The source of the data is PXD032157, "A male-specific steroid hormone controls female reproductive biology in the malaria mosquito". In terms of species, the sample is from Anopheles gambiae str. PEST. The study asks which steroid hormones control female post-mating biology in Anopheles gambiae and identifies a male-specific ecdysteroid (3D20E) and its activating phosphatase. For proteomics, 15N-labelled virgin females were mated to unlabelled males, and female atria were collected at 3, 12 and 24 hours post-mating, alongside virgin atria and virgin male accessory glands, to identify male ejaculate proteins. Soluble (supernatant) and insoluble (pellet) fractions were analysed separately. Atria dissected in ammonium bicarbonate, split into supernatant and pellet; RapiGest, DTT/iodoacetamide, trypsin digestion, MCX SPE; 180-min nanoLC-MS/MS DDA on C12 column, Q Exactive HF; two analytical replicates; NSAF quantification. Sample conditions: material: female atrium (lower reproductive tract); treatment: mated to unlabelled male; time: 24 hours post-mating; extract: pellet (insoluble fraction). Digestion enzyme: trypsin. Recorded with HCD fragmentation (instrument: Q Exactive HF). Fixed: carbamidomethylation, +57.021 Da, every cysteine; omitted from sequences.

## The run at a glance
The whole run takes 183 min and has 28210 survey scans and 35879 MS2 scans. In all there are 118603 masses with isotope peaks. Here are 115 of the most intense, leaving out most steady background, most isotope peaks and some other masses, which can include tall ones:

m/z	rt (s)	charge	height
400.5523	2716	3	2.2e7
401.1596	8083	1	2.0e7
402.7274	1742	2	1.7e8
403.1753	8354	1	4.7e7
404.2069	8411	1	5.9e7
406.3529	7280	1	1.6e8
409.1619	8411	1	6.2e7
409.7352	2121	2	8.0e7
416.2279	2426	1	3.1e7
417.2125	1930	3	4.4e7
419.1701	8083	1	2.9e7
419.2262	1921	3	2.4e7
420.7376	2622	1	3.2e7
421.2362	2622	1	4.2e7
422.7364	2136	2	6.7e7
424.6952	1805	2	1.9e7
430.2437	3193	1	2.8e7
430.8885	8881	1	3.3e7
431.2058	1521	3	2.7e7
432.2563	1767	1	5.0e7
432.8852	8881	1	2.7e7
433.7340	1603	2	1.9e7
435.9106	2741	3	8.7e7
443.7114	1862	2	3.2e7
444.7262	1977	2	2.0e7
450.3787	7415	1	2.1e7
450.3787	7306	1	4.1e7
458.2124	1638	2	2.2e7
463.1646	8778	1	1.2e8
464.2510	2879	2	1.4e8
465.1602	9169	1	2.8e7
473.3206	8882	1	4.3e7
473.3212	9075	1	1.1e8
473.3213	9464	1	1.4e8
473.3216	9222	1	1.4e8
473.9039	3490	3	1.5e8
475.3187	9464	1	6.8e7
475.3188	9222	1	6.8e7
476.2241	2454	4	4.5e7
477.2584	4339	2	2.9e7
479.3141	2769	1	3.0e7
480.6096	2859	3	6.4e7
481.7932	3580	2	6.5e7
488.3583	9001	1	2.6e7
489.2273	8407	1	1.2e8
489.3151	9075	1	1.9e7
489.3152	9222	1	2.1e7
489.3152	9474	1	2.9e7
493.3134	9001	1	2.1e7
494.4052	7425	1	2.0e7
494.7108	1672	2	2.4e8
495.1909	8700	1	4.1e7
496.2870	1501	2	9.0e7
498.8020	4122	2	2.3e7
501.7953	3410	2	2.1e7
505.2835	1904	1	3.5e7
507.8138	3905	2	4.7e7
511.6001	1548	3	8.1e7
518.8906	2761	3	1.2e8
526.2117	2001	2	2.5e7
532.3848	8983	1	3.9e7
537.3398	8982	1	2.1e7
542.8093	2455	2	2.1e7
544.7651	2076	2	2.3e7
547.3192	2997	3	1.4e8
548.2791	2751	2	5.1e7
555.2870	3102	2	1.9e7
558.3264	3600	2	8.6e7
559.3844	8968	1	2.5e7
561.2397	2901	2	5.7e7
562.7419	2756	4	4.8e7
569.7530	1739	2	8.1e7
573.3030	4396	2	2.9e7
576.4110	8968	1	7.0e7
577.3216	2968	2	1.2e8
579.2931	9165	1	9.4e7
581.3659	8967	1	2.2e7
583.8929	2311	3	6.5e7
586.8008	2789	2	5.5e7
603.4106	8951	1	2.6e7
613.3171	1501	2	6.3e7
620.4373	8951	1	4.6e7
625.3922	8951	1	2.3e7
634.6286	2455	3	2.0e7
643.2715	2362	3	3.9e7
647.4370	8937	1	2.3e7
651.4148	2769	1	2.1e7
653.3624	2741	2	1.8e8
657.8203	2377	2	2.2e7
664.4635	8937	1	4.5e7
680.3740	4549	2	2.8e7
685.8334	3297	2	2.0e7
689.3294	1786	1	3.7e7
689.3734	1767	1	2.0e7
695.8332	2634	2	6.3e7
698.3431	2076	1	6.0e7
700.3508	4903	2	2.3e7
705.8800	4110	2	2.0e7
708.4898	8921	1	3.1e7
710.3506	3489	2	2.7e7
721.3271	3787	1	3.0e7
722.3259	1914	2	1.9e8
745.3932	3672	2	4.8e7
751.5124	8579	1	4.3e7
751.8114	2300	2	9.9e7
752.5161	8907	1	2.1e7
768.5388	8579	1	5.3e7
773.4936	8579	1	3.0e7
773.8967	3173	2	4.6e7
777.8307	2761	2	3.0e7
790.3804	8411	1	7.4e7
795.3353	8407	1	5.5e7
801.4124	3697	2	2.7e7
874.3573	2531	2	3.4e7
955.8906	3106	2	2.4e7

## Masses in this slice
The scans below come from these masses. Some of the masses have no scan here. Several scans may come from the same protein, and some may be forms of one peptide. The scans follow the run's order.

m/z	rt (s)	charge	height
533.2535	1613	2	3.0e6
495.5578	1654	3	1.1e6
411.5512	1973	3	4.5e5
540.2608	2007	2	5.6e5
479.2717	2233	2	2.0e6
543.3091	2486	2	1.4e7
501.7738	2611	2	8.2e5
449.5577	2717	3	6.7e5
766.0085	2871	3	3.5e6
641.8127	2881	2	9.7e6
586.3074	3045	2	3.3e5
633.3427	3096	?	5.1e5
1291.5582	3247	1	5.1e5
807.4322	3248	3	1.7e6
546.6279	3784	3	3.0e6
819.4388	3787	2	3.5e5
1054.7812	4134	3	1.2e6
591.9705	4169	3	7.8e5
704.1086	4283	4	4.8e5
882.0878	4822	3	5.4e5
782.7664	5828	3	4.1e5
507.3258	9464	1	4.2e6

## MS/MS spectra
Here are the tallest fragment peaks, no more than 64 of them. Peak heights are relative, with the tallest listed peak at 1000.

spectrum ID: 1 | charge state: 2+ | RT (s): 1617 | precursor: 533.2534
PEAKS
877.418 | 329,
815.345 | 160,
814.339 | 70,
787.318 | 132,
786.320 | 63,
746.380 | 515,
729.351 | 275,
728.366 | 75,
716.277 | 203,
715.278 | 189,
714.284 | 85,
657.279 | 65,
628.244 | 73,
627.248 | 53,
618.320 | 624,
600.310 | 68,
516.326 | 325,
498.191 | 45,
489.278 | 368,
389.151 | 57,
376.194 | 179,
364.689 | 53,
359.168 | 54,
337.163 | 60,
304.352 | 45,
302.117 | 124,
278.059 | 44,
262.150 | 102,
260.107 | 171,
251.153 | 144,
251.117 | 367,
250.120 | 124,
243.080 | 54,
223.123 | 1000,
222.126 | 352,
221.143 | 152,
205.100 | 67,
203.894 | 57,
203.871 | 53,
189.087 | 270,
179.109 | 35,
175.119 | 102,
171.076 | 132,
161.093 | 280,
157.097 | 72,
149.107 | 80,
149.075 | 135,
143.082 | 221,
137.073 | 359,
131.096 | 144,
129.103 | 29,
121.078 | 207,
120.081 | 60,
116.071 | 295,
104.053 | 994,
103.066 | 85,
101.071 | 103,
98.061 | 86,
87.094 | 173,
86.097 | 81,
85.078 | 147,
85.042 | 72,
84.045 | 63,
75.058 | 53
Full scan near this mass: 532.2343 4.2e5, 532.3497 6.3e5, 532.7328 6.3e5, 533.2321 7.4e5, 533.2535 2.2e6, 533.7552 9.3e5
Fragment annotation:
  175.119 y1 +R
  262.150 y2 +S
  376.194 y3 +N
  489.278 y4 +L
  618.320 y5 +E
  746.380 y6 +Q
  877.418 y7 +M
  189.087 b2 +ST
  359.168 y3-NH3
  600.310 y5-H2O
  728.366 y6-H2O
  729.351 y6-NH3
  364.689 y6-H2O++
  171.076 b2-H2O
  302.117 b3-H2O
  161.093 a2
  260.107 int. MQ
  389.151 int. MQE
  84.045 immonium E-H2O
  86.097 immonium L/I
  101.071 immonium Q
  104.053 immonium M
Proposed peptide: STMQELNSR [very strong]

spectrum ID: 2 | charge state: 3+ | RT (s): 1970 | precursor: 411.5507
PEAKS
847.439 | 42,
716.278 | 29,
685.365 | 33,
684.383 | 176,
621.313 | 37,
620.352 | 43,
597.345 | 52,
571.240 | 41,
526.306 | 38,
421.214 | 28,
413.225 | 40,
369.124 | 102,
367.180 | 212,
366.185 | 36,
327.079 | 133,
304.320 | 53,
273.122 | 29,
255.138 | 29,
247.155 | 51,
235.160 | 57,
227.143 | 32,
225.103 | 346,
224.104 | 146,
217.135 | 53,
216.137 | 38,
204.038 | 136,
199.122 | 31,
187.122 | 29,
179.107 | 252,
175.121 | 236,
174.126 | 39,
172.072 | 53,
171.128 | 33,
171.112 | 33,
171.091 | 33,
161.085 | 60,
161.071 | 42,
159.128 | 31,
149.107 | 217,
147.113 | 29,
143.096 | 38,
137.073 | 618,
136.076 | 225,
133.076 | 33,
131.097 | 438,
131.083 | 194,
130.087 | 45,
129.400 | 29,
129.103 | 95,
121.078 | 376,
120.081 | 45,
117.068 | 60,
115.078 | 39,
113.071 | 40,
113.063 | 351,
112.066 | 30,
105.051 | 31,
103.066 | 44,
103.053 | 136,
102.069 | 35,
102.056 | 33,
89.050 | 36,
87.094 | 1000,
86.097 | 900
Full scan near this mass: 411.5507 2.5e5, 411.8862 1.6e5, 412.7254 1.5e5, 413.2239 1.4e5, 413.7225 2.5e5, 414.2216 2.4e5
Fragment annotation:
  175.121 y1 +R
  413.225 y3 +TH
  526.306 y4 +L
  597.345 y5 +A
  684.383 y6 +S
  847.439 y7 +Y
  171.112 b2 +IG
  86.097 immonium L/I
  136.076 immonium Y
Proposed peptide: IGNTYSALTHR [moderate]

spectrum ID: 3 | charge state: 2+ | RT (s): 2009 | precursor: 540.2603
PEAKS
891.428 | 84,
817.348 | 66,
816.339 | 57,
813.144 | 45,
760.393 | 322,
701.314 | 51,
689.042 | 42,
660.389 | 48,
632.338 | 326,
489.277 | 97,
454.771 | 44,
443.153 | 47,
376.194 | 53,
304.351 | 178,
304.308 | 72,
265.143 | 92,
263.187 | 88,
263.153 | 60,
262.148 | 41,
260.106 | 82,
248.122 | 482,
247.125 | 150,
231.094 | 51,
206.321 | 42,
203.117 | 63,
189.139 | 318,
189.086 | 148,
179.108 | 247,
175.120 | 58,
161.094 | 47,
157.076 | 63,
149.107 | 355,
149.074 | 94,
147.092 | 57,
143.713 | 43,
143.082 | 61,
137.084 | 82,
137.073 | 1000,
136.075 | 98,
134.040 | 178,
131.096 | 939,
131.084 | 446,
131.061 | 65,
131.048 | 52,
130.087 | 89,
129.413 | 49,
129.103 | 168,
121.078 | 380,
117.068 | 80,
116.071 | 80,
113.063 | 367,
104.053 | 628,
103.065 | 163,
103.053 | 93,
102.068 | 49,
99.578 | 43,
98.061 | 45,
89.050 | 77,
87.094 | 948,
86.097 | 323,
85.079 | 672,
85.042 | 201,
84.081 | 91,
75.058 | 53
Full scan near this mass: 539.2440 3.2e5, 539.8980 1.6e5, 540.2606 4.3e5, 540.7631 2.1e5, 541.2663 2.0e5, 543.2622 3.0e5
Compared with scan 1, the neutral mass is about 14.01 Da heavier. The peaks in common include scan 1's b2, y1, y2, y3 and y4. Shifted by that mass: scan 1's y5 to 632.338, y6 to 760.393, y7 to 891.428.
Fragment annotation:
  175.120 y1 +R
  262.148 y2 +S
  376.194 y3 +N
  489.277 y4 +L
  632.338 y5 +E[Methyl]
  760.393 y6 +Q
  891.428 y7 +M
  189.086 b2 +ST
  161.094 a2
  86.097 immonium L/I
  104.053 immonium M
Proposed peptide: STMQE[Methyl]LNSR [moderate]

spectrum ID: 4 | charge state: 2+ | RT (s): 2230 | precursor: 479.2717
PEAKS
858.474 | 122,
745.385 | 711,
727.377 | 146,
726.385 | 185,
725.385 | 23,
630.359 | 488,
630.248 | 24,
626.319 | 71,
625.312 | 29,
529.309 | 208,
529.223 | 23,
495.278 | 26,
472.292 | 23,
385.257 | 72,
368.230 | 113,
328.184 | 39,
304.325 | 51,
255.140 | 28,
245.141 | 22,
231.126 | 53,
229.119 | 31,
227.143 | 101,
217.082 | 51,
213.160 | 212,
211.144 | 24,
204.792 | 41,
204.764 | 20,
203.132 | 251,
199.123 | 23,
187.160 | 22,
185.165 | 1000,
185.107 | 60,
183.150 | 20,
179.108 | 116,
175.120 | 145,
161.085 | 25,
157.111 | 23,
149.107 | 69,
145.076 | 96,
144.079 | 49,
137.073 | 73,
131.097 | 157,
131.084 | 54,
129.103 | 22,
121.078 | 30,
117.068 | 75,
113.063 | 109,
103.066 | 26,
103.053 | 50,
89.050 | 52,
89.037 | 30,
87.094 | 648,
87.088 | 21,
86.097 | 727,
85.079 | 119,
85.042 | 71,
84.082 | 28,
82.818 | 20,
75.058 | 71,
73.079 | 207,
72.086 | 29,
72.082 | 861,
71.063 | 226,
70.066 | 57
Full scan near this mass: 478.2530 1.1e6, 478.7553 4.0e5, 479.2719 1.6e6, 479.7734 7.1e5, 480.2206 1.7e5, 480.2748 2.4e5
Fragment annotation:
  175.120 y1 +R
  385.257 y3 +PI
  472.292 y4 +S
  529.309 y5 +G
  630.359 y6 +T
  745.385 y7 +D
  858.474 y8 +L
  213.160 b2 +VL
  328.184 b3 +D
  368.230 y3-NH3
  727.377 y7-H2O
  185.165 a2
  183.150 int. PI-CO
  211.144 int. PI
  217.082 int. DT
  229.119 int. LD
  70.066 immonium P
  72.082 immonium V
  86.097 immonium L/I
Proposed peptide: VLDTGSPIR [very strong]

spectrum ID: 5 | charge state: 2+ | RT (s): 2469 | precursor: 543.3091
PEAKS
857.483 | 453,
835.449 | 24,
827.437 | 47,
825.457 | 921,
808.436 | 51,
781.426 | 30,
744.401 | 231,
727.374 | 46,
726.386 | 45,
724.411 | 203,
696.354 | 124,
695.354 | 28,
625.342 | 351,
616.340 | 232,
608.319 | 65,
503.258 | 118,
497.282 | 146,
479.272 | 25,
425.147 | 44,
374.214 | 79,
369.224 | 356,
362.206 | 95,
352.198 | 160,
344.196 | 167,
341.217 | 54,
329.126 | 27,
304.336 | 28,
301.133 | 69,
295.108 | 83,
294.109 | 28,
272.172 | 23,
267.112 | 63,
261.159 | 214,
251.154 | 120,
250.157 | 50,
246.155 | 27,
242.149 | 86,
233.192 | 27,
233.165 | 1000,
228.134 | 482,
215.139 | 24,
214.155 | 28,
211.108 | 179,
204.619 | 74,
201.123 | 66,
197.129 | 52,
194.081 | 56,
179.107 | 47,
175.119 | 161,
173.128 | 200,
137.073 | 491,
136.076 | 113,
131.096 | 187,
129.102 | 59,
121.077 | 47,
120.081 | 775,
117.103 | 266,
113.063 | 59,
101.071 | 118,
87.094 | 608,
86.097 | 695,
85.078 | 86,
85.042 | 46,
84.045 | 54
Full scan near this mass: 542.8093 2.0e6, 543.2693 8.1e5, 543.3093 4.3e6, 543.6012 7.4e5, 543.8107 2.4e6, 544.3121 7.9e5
Fragment annotation:
  175.119 y1 +R
  272.172 y2 +P
  369.224 y3 +P
  497.282 y4 +Q
  625.342 y5 +Q
  724.411 y6 +V
  825.457 y7 +T
  261.159 b2 +FI
  362.206 b3 +T
  352.198 y3-NH3
  479.272 y4-H2O
  608.319 y5-NH3
  808.436 y7-NH3
  344.196 b3-H2O
  233.165 a2
  173.128 int. TV-CO
  197.129 int. IT-H2O
  201.123 int. TV
  215.139 int. IT
  228.134 int. VQ
  84.045 immonium Q-NH3
  86.097 immonium L/I
  101.071 immonium Q
  120.081 immonium F
Proposed peptide: FITVQQPPR [very strong]

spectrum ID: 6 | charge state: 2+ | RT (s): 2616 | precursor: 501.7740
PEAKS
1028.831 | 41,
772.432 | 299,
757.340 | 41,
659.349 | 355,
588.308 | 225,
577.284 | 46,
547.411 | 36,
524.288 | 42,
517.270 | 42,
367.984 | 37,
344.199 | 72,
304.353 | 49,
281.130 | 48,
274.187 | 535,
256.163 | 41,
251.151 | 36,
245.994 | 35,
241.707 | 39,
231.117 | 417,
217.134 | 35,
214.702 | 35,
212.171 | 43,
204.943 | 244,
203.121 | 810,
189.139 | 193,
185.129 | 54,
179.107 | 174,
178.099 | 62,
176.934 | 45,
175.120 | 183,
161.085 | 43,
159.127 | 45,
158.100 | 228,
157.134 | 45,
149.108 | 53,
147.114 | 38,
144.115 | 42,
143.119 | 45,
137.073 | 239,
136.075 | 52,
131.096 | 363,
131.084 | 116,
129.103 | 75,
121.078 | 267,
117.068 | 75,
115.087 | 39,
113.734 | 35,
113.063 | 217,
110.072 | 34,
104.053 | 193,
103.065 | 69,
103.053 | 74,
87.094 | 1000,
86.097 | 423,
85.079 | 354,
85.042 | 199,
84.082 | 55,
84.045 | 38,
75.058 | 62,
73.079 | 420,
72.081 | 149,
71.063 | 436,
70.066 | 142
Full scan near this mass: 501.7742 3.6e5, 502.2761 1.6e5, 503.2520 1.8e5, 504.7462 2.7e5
Fragment annotation:
  175.120 y1 +R
  274.187 y2 +V
  517.270 y5 +AGD
  588.308 y6 +A
  659.349 y7 +A
  772.432 y8 +L
  231.117 b2 +MV
  344.199 b3 +L
  203.121 a2
  256.163 int. LAA
  72.081 immonium V
  86.097 immonium L/I
  104.053 immonium M
Proposed peptide: MVLAAAGDVR [very strong]

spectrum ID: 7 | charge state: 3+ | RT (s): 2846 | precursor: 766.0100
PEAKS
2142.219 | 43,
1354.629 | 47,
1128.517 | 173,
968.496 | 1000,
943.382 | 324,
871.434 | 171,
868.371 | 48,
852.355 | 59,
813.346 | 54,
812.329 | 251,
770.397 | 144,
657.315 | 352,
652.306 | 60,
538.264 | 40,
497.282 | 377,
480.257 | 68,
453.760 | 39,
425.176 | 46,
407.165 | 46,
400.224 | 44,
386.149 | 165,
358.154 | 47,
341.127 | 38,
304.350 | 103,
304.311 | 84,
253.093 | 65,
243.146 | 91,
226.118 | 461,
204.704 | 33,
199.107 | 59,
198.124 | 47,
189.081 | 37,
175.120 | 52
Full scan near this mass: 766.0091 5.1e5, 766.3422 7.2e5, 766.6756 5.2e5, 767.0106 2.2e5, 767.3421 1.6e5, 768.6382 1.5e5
Fragment annotation:
  175.120 y1 +R
  400.224 y3 +PQ
  497.282 y4 +P
  657.315 y5 +C
  770.397 y6 +I
  871.434 y7 +T
  968.496 y8 +P
  1128.517 y9 +C
  425.176 b4
  538.264 b5 +L
  652.306 b6 +N
  812.329 b7 +C
  943.382 b8 +M
  480.257 y4-NH3
  407.165 b4-H2O
  198.124 int. PQ-CO
  199.107 int. PT
  226.118 int. PQ
  253.093 int. HD
  386.149 int. PQC
Proposed peptide: TAHDLNCMPQCPTICPPQR [very strong]

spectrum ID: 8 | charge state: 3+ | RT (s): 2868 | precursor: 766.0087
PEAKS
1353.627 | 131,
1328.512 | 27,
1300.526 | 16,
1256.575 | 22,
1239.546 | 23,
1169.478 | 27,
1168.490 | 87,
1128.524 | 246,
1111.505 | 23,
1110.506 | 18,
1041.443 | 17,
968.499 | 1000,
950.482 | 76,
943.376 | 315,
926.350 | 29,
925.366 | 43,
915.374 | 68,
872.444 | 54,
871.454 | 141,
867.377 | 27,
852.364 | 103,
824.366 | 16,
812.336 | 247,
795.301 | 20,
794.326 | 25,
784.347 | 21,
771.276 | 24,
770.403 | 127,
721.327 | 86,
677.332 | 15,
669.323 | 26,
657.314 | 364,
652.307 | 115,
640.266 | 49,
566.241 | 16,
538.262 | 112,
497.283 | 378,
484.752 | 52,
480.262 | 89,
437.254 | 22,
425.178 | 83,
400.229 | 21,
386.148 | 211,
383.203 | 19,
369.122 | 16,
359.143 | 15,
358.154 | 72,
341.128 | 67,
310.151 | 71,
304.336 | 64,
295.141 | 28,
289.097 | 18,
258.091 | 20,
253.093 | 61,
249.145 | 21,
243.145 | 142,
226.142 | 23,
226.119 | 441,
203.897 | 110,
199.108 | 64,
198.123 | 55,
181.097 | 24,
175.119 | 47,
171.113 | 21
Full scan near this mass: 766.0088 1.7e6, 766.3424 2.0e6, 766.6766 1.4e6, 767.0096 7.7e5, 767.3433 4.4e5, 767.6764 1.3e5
Same precursor as scan 7 and at about the same time. Recurring here: that scan's y1, y3, y4, y5, y6, y7, y8 and y9.
Fragment annotation:
  175.119 y1 +R
  400.229 y3 +PQ
  497.283 y4 +P
  249.145 y4++
  657.314 y5 +C
  770.403 y6 +I
  871.454 y7 +T
  968.499 y8 +P
  484.752 y8++
  1128.524 y9 +C
  1256.575 y10 +Q
  1353.627 y11 +P
  677.332 y11++
  310.151 b3 +TAH
  425.178 b4 +D
  538.262 b5 +L
  652.307 b6 +N
  812.336 b7 +C
  943.376 b8 +M
  1168.490 b10 +PQ
  1328.512 b11 +C
  383.203 y3-NH3
  480.262 y4-NH3
  950.482 y8-H2O
  1110.506 y9-H2O
  1111.505 y9-NH3
  794.326 b7-H2O
  795.301 b7-NH3
  925.366 b8-H2O
  926.350 b8-NH3
  1300.526 a11
  171.113 int. PT-CO
  181.097 int. PT-H2O
  198.123 int. PQ-CO
  199.108 int. PT
  226.119 int. PQ
  253.093 int. HD
  258.091 int. CP
  289.097 int. QC
  386.148 int. PQC
Proposed peptide: TAHDLNCMPQCPTICPPQR [very strong]

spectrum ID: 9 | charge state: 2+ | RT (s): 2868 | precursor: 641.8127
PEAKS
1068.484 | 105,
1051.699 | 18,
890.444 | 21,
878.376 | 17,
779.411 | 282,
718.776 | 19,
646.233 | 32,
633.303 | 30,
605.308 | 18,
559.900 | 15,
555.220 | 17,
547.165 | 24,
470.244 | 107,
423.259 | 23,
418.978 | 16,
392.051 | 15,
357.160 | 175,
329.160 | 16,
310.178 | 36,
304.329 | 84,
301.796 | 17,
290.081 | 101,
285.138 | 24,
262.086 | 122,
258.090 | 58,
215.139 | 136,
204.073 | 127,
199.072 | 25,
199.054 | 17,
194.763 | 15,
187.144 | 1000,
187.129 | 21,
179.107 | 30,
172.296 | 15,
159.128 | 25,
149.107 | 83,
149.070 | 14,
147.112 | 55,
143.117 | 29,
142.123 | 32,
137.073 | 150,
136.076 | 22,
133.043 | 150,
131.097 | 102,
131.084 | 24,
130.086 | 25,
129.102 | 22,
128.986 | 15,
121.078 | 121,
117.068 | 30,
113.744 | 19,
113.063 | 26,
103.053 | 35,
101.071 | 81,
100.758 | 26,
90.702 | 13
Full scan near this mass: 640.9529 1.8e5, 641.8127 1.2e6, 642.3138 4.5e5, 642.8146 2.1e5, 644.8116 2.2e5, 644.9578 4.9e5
Fragment annotation:
  147.112 y1 +K
  310.178 y2 +Y
  423.259 y3 +I
  779.411 y6 +PCV
  1068.484 y8 +CE
  215.139 b2 +TI
  129.102 y1-H2O
  130.086 y1-NH3
  890.444 y7-H2O
  357.160 b3-H2O
  187.144 a2
  633.303 precursor-NH3++
  258.090 int. PC
  262.086 int. CE-CO
  290.081 int. CE
  470.244 int. PCVI
  547.165 int. CEPC
  133.043 immonium C(cam)
  136.076 immonium Y
Proposed peptide: TICEPCVIYK [very strong]

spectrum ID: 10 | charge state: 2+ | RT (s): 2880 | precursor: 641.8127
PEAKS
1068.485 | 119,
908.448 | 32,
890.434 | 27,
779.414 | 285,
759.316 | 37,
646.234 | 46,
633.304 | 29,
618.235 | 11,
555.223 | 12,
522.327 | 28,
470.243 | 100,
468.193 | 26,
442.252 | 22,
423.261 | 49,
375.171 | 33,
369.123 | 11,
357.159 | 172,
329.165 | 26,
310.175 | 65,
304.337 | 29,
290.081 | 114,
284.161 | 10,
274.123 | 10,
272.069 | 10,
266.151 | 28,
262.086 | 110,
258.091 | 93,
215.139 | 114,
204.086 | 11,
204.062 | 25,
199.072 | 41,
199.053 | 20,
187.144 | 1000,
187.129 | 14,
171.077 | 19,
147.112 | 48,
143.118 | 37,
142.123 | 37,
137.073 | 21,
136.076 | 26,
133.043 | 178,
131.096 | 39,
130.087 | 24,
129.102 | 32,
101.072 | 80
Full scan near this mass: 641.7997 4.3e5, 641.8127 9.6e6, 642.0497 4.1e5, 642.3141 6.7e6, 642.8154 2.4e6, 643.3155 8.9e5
The same precursor as scan 9 and at about the same time. The peaks in common include scan 9's b2, y1, y2, y3, y6 and y8.
Fragment annotation:
  147.112 y1 +K
  310.175 y2 +Y
  423.261 y3 +I
  522.327 y4 +V
  779.414 y6 +PC
  908.448 y7 +E
  1068.485 y8 +C
  215.139 b2 +TI
  375.171 b3 +C
  129.102 y1-H2O
  130.087 y1-NH3
  890.434 y7-H2O
  357.159 b3-H2O
  187.144 a2
  633.304 precursor-NH3++
  258.091 int. PC
  262.086 int. CE-CO
  272.069 int. CE-H2O
  274.123 int. IC
  290.081 int. CE
  470.243 int. PCVI
  133.043 immonium C(cam)
  136.076 immonium Y
Proposed peptide: TICEPCVIYK [very strong]

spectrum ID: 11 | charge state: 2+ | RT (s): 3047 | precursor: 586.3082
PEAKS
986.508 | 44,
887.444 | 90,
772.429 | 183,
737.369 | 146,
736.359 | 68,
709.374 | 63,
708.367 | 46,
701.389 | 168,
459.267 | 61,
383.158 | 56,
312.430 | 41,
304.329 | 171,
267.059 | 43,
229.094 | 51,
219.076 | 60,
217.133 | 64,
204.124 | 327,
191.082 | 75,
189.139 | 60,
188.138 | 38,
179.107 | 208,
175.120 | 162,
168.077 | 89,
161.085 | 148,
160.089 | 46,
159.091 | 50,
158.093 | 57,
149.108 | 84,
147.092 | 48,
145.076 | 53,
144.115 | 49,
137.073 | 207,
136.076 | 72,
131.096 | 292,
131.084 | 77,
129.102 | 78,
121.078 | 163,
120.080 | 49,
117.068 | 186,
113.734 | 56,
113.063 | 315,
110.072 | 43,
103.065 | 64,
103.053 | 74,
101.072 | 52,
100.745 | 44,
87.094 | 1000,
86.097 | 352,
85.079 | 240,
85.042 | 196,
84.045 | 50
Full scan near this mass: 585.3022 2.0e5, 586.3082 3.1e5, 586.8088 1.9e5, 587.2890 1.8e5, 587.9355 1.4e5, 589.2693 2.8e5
Fragment annotation: -
Proposed peptide: not identified

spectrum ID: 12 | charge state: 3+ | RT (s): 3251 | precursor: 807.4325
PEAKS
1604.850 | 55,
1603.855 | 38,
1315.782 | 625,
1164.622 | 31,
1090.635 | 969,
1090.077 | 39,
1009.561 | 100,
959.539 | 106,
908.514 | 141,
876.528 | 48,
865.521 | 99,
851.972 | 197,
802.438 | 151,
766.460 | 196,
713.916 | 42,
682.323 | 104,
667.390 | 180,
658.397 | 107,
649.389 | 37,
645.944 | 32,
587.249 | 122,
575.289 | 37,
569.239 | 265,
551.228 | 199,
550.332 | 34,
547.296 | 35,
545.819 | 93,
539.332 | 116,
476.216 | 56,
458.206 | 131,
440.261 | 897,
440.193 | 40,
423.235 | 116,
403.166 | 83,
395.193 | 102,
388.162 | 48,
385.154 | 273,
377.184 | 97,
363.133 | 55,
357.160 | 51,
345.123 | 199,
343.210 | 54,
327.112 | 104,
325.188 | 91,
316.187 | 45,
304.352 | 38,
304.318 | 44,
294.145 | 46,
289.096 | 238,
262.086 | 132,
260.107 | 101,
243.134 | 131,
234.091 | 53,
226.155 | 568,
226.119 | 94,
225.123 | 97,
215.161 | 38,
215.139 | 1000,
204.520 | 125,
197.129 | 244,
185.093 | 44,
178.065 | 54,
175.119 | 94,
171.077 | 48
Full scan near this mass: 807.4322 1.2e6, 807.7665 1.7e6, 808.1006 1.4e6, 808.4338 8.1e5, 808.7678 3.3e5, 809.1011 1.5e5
Fragment annotation:
  175.119 y1 +R
  343.210 y3 +PA
  440.261 y4 +P
  539.332 y5 +V
  667.390 y6 +Q
  766.460 y7 +V
  865.521 y8 +V
  1090.635 y10 +PQ
  545.819 y10++
  1315.782 y12 +PK
  658.397 y12++
  1603.855 y14 +CQ
  802.438 y14++
  851.972 y15++ +V
  908.514 y16++ +L
  1009.561 y18++ +TT
  243.134 b2 +EI
  403.166 b3 +C
  423.235 y4-NH3
  713.916 y13-NH3++
  225.123 b2-H2O
  385.154 b3-H2O
  587.249 b5-H2O
  215.139 a2
  197.129 int. VP
  226.119 int. QP
  226.155 int. PK
  234.091 int. CT-CO
  260.107 int. VC
  262.086 int. CT
  289.096 int. CQ
  316.187 int. TTL
  325.188 int. PQV
  345.123 int. CTT-H2O
  363.133 int. CTT
  388.162 int. VCQ
  476.216 int. ICTT
  550.332 int. PKPQV
  1604.850 y14 iso1
Proposed peptide: EICTTLVCQPKPQVVQVPPAR [very strong]

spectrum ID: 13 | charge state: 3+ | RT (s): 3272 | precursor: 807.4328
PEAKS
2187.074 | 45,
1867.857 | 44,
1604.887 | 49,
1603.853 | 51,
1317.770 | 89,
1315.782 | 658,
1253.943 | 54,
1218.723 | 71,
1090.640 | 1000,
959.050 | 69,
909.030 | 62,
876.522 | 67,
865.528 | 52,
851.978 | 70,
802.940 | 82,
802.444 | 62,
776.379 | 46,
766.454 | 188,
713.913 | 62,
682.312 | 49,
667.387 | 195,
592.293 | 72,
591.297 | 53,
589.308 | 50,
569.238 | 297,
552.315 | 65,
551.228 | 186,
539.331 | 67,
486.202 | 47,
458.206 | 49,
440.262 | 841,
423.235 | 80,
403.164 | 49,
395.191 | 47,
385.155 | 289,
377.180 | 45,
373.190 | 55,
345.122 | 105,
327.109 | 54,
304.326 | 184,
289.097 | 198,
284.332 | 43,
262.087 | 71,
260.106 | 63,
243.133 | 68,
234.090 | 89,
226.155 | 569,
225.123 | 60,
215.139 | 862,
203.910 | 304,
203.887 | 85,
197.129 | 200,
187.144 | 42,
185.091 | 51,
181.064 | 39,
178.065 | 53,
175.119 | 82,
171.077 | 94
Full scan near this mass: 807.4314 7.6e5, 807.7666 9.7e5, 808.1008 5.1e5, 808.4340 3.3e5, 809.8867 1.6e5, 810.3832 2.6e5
Same precursor as scan 12 and at about the same time. Recurring here: scan 12's y6, y7, y8, y10, y12, y14, y14++ and y15++.
Fragment annotation:
  175.119 y1 +R
  440.262 y4 +PPA
  539.331 y5 +V
  667.387 y6 +Q
  766.454 y7 +V
  865.528 y8 +V
  1090.640 y10 +PQ
  1218.723 y11 +K
  1315.782 y12 +P
  1603.853 y14 +CQ
  802.444 y14++
  851.978 y15++ +V
  959.050 y17++ +TL
  243.133 b2 +EI
  403.164 b3 +C
  423.235 y4-NH3
  713.913 y13-NH3++
  225.123 b2-H2O
  385.155 b3-H2O
  486.202 b4-H2O
  215.139 a2
  197.129 int. VP
  226.155 int. PK
  234.090 int. CT-CO
  260.106 int. VC
  262.087 int. CT
  289.097 int. CQ
  373.190 int. LVC
  552.315 int. PQVVQ
  802.940 y14++ iso1
Proposed peptide: EICTTLVCQPKPQVVQVPPAR [very strong]

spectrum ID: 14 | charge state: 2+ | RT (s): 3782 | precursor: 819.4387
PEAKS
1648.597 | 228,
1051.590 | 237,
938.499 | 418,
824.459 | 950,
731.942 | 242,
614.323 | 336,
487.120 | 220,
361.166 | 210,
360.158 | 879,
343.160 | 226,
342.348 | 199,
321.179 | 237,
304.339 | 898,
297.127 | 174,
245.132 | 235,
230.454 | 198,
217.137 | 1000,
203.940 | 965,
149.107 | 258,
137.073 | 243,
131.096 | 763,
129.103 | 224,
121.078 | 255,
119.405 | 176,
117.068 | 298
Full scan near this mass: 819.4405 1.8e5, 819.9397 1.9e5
Fragment annotation:
  321.179 y3 +SSK
  614.323 y6 +HGV
  824.459 y8 +PI
  938.499 y9 +N
  1051.590 y10 +I
  245.132 b2 +ML
  360.158 b3 +D
  129.103 y1-H2O
  217.137 a2
  343.160 int. DLN
Proposed peptide: MLDLNINPIHGVSSK [very strong]

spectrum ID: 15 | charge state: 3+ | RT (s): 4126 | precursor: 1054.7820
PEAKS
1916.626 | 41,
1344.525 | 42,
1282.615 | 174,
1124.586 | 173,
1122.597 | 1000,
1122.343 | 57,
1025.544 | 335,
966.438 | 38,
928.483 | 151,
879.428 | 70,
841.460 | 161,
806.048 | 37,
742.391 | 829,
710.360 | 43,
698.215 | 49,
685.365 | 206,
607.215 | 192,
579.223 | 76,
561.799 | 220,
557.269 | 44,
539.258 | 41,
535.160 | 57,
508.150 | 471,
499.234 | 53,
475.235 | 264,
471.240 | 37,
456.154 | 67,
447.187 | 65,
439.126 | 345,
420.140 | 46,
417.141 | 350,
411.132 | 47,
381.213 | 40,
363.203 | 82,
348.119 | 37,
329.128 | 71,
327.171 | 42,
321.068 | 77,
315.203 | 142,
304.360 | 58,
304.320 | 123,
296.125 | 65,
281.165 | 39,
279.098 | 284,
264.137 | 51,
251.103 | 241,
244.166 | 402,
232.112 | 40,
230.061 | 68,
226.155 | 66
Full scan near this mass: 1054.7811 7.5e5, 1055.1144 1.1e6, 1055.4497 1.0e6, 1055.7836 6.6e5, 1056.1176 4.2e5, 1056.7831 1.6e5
Fragment annotation:
  244.166 y2 +PK
  315.203 y3 +A
  475.235 y4 +C
  685.365 y6 +PI
  742.391 y7 +G
  841.460 y8 +V
  928.483 y9 +S
  1025.544 y10 +P
  1122.597 y11 +P
  561.799 y11++
  1282.615 y12 +C
  279.098 b2 +DY
  439.126 b3 +C
  698.215 b5 +CV
  226.155 y2-H2O
  251.103 a2
  411.132 a3
  321.068 int. CC
  329.128 int. CAP
  381.213 int. PPSV
Proposed peptide: DYCCVPAGTTFYNNGCCPPSVGPICAPK [strong]

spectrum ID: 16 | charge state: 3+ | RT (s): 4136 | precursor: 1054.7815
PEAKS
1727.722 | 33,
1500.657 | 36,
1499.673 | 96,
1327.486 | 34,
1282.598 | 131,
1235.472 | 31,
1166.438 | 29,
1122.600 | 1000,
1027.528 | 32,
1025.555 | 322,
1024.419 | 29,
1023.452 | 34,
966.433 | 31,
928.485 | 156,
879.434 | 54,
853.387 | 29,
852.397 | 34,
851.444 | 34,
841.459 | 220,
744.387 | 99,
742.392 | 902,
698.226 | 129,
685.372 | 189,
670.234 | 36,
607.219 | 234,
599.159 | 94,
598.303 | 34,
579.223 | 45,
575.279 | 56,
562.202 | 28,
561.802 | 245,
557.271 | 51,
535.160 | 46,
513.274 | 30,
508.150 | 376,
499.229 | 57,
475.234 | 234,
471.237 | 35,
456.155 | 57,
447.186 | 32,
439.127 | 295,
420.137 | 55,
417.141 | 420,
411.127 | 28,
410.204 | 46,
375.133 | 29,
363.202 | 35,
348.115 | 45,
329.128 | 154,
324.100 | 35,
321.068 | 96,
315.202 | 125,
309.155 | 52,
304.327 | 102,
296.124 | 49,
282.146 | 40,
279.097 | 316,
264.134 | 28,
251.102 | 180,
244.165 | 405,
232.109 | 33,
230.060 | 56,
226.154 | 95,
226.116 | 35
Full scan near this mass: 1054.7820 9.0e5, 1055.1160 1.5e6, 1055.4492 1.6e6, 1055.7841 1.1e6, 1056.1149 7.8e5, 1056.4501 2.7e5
The same precursor as scan 15 and at about the same time. Recurring here: scan 15's y4, y6, y7, y8, y9, y10, y11 and y11++.
Fragment annotation:
  244.165 y2 +PK
  315.202 y3 +A
  475.234 y4 +C
  685.372 y6 +PI
  742.392 y7 +G
  841.459 y8 +V
  928.485 y9 +S
  1025.555 y10 +P
  513.274 y10++
  1122.600 y11 +P
  561.802 y11++
  1499.673 y14 +GCC
  1282.598 y24++
  279.097 b2 +DY
  439.127 b3 +C
  599.159 b4 +C
  698.226 b5 +V
  226.154 y2-H2O
  251.102 a2
  411.127 a3
  670.234 a5
  264.134 int. PPS-H2O
  282.146 int. PPS
  321.068 int. CC
  324.100 int. YC
  329.128 int. CAP
  420.137 int. CCV
  575.279 int. PAGTTF
Proposed peptide: DYCCVPAGTTFYNNGCCPPSVGPICAPK [very strong]

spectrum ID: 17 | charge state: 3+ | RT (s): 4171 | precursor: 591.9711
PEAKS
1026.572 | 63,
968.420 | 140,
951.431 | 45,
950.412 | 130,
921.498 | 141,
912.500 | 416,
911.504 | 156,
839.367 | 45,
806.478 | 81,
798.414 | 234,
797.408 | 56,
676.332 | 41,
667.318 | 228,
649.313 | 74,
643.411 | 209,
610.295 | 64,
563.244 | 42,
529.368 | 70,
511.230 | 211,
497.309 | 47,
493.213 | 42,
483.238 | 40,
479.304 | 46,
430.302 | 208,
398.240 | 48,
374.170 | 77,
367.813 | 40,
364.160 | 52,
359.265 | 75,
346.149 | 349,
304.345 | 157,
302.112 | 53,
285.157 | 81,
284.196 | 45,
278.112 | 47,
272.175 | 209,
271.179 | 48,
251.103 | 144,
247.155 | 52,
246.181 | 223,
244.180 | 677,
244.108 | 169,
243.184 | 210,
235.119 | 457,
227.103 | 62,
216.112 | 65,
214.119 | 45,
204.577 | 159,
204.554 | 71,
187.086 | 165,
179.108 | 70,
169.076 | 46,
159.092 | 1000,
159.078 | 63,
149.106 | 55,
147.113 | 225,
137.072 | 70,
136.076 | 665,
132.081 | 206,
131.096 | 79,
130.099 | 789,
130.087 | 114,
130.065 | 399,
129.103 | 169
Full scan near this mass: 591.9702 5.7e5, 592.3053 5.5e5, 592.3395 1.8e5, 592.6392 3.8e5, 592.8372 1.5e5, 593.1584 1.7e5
Fragment annotation:
  147.113 y1 +K
  246.181 y2 +V
  359.265 y3 +L
  430.302 y4 +A
  529.368 y5 +V
  643.411 y6 +N
  806.478 y7 +Y
  921.498 y8 +D
  235.119 b2 +HP
  364.160 b3 +E
  511.230 b4 +F
  610.295 b5 +V
  667.318 b6 +G
  968.420 b8 +WD
  129.103 y1-H2O
  130.087 y1-NH3
  346.149 b3-H2O
  493.213 b4-H2O
  649.313 b6-H2O
  950.412 b8-H2O
  214.119 int. NV
  216.112 int. GW-CO
  227.103 int. PE
  244.108 int. GW
  278.112 int. YN
  284.196 int. VAL
  285.157 int. NVA
  302.112 int. WD
  374.170 int. PEF
  398.240 int. NVAL
  136.076 immonium Y
  159.092 immonium W
Proposed peptide: HPEFVGWDYNVALVK [very strong]

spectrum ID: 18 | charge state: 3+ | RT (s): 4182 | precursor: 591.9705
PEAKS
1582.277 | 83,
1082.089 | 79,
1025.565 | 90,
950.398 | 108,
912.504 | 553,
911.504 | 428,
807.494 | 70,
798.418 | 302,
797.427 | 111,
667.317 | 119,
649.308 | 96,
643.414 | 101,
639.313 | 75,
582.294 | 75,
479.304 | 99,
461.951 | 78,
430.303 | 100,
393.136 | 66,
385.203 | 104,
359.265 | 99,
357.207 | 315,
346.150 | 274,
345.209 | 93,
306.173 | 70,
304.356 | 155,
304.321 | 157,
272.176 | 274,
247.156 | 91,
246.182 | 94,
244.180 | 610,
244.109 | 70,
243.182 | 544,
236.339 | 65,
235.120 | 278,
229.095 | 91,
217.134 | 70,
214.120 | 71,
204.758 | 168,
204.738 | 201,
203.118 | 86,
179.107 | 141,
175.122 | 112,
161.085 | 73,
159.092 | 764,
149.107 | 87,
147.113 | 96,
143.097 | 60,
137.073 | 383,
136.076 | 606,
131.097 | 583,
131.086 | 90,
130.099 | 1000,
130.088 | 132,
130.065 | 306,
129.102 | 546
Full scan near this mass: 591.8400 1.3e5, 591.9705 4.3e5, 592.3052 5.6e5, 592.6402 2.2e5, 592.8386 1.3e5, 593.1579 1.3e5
The same precursor as scan 17 and at about the same time. Recurring here: scan 17's b2, b6, y1, y2, y3, y4 and y6.
Fragment annotation:
  147.113 y1 +K
  246.182 y2 +V
  359.265 y3 +L
  430.303 y4 +A
  643.414 y6 +NV
  235.120 b2 +HP
  667.317 b6
  129.102 y1-H2O
  130.088 y1-NH3
  346.150 b3-H2O
  649.308 b6-H2O
  136.076 immonium Y
  159.092 immonium W
Proposed peptide: HPEFVGWDYNVALVK [very strong]

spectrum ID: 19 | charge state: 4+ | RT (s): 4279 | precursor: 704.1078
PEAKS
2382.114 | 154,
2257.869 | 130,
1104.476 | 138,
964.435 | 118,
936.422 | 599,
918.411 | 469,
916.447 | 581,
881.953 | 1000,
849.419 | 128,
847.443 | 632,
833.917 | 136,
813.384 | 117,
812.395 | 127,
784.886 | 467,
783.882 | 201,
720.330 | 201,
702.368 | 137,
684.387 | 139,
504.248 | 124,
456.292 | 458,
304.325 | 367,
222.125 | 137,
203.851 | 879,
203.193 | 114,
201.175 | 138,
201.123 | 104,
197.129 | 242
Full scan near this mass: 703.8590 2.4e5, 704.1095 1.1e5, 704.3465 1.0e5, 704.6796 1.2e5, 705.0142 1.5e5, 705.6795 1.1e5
Fragment annotation:
  456.292 y4
  684.387 y6 +PM
  847.443 y7 +Y
  702.368 y12++
  783.882 y13++ +Y
  881.953 y15++ +PV
  936.422 b9
  504.248 b5-H2O
  918.411 b9-H2O
  201.123 a2
  197.129 int. PV
Proposed peptide: EVVGHGWNGLPVYADRVDYPMPAIR as its M+2 isotope [strong]

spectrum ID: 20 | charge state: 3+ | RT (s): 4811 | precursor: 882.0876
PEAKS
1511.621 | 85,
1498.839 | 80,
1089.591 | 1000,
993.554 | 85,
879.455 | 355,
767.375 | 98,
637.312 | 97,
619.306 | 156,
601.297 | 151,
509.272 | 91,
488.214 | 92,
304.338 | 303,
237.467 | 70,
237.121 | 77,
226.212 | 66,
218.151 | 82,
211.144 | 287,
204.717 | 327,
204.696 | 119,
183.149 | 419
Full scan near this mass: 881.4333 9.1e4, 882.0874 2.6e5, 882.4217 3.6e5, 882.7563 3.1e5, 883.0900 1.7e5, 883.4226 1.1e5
Fragment annotation:
  218.151 y2 +AK
  509.272 y4 +YQ
  879.455 y7 +LQE
  1089.591 y9 +PL
  637.312 b6
  619.306 b6-H2O
  183.149 int. PL-CO
  211.144 int. PL
Proposed peptide: SATYTLISDNDDCVPLLQEYQAK [weak]

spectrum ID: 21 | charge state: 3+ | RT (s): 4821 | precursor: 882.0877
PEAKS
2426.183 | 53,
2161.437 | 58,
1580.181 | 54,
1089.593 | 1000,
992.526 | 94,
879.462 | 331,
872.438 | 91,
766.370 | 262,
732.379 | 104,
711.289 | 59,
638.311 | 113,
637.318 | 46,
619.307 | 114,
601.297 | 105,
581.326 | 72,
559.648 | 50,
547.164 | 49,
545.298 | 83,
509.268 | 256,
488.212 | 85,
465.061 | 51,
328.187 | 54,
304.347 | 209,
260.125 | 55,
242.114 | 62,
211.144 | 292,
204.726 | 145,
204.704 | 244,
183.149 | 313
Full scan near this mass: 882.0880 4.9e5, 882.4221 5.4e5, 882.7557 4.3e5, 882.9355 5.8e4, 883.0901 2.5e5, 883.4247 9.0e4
Fragment annotation:
  509.268 y4
  638.311 y5 +E
  766.370 y6 +Q
  879.462 y7 +L
  992.526 y8 +L
  1089.593 y9 +P
  545.298 y9++
  260.125 b3 +SAT
  637.318 b6 +YTL
  242.114 b3-H2O
  619.307 b6-H2O
  732.379 b7-H2O
  183.149 int. PL-CO
  211.144 int. PL
  581.326 int. PLLQE
Proposed peptide: SATYTLISDNDDCVPLLQEYQAK [strong]

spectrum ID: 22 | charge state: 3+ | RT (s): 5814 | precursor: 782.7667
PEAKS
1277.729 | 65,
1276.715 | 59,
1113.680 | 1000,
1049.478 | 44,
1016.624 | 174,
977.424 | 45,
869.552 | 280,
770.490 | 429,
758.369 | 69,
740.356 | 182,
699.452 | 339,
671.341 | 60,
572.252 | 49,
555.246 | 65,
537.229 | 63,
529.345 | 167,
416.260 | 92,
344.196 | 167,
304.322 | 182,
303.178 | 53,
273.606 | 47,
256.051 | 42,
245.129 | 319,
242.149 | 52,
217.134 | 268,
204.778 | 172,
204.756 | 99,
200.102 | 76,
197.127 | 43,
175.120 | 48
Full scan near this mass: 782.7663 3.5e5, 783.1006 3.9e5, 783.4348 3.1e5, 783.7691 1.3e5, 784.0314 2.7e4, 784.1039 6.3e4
Fragment annotation:
  175.120 y1 +R
  303.178 y2 +Q
  416.260 y3 +L
  529.345 y4 +L
  699.452 y6 +GI
  770.490 y7 +A
  869.552 y8 +V
  1016.624 y9 +F
  1113.680 y10 +P
  242.149 b2 +QI
  671.341 b7
  758.369 b8 +S
  555.246 b6-NH3
  740.356 b8-H2O
  200.102 int. AQ
  217.134 int. PF-CO
  245.129 int. PF
  344.196 int. PFV
Proposed peptide: QIGGTDVSIAQYPFVAGILLQR [very strong]

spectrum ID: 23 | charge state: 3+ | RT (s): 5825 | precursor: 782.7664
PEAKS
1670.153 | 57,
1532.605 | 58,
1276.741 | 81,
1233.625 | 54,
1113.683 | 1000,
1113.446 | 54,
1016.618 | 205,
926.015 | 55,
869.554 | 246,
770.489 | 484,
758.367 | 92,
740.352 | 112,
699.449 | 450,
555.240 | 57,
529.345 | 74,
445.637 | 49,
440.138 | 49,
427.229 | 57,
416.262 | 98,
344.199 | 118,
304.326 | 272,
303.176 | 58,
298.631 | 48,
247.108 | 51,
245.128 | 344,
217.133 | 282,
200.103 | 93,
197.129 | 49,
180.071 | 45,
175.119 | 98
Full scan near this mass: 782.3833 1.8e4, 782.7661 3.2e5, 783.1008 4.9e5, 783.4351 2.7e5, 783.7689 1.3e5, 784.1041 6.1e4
Same precursor as scan 22 and at about the same time. Shared peaks include scan 22's y2, y3, y4, y6, y7, y8, y9 and y10.
Fragment annotation:
  175.119 y1 +R
  303.176 y2 +Q
  416.262 y3 +L
  529.345 y4 +L
  699.449 y6 +GI
  770.489 y7 +A
  869.554 y8 +V
  1016.618 y9 +F
  1113.683 y10 +P
  1276.741 y11 +Y
  758.367 b8
  1233.625 b12
  555.240 b6-NH3
  740.352 b8-H2O
  200.103 int. AQ
  217.133 int. PF-CO
  245.128 int. PF
  344.199 int. PFV
Proposed peptide: QIGGTDVSIAQYPFVAGILLQR [very strong]

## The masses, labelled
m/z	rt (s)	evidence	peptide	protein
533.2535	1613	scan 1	STMQELNSR	KRT9 of Homo sapiens (or a close relative), a contaminant
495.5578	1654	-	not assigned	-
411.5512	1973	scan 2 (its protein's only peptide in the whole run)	IGNTYSALTHR (uncertain)	AGAP005420-PA (Q7Q7A0), if the peptide is right (rests on one peptide)
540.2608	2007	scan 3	STMQE[Methyl]LNSR (uncertain)	KRT9 of Homo sapiens (or a close relative), a contaminant, if the peptide is right
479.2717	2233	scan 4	VLDTGSPIR	ATP synthase subunit beta (A0A1S4H8F8)
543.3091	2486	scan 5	FITVQQPPR	Ultrahigh sulfur keratin-associated protein (A0A903XL31)
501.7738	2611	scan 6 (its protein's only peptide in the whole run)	MVLAAAGDVR	AGAP005558-PA (Q7Q716) (rests on one peptide)
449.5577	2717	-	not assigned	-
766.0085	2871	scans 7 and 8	TAHDLNCMPQCPTICPPQR	Ultrahigh sulfur keratin-associated protein (A0A903XL31)
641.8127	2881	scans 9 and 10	TICEPCVIYK	Ultrahigh sulfur keratin-associated protein (A0A903XL31)
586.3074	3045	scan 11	not assigned	-
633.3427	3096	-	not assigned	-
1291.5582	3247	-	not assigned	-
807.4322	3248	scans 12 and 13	EICTTLVCQPKPQVVQVPPAR	Ultrahigh sulfur keratin-associated protein (A0A903XL31)
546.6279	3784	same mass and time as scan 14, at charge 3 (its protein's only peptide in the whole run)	MLDLNINPIHGVSSK	Cytochrome c oxidase subunit 4 (Q7Q8A2) (rests on one peptide)
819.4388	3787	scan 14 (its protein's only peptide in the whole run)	MLDLNINPIHGVSSK	Cytochrome c oxidase subunit 4 (Q7Q8A2) (rests on one peptide)
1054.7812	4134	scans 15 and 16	DYCCVPAGTTFYNNGCCPPSVGPICAPK	Ultrahigh sulfur keratin-associated protein (A0A903XL31)
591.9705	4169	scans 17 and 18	HPEFVGWDYNVALVK	AGAP005791-PA (Q7Q6K6)
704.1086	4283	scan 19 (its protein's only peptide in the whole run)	EVVGHGWNGLPVYADRVDYPMPAIR as its M+2 isotope	Cytochrome c oxidase subunit 4 (Q7Q8A2) (rests on one peptide)
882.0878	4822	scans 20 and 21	SATYTLISDNDDCVPLLQEYQAK	AGAP005791-PA (Q7Q6K6)
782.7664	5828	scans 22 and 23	QIGGTDVSIAQYPFVAGILLQR	AGAP005791-PA (Q7Q6K6)
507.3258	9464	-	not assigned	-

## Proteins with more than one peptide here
- Scans 5, 7, 8, 9, 10, 12, 13, 15 and 16: 5 peptides of Ultrahigh sulfur keratin-associated protein (A0A903XL31). These scans cover residues 87-105, 110-118, 155-164 and 197-245 of its 247 residues.
- Scans 14 and 19: 2 peptides of Cytochrome c oxidase subunit 4 (AgaP_AGAP008727, Q7Q8A2). These scans cover residues 41-65 and 159-173 of its 182 residues.
- Scans 17, 18, 21, 22 and 23: 3 peptides of AGAP005791-PA (1276457, Q7Q6K6). These scans cover residues 20-41, 95-109 and 153-175 of its 248 residues. Scan 20 may belong here too.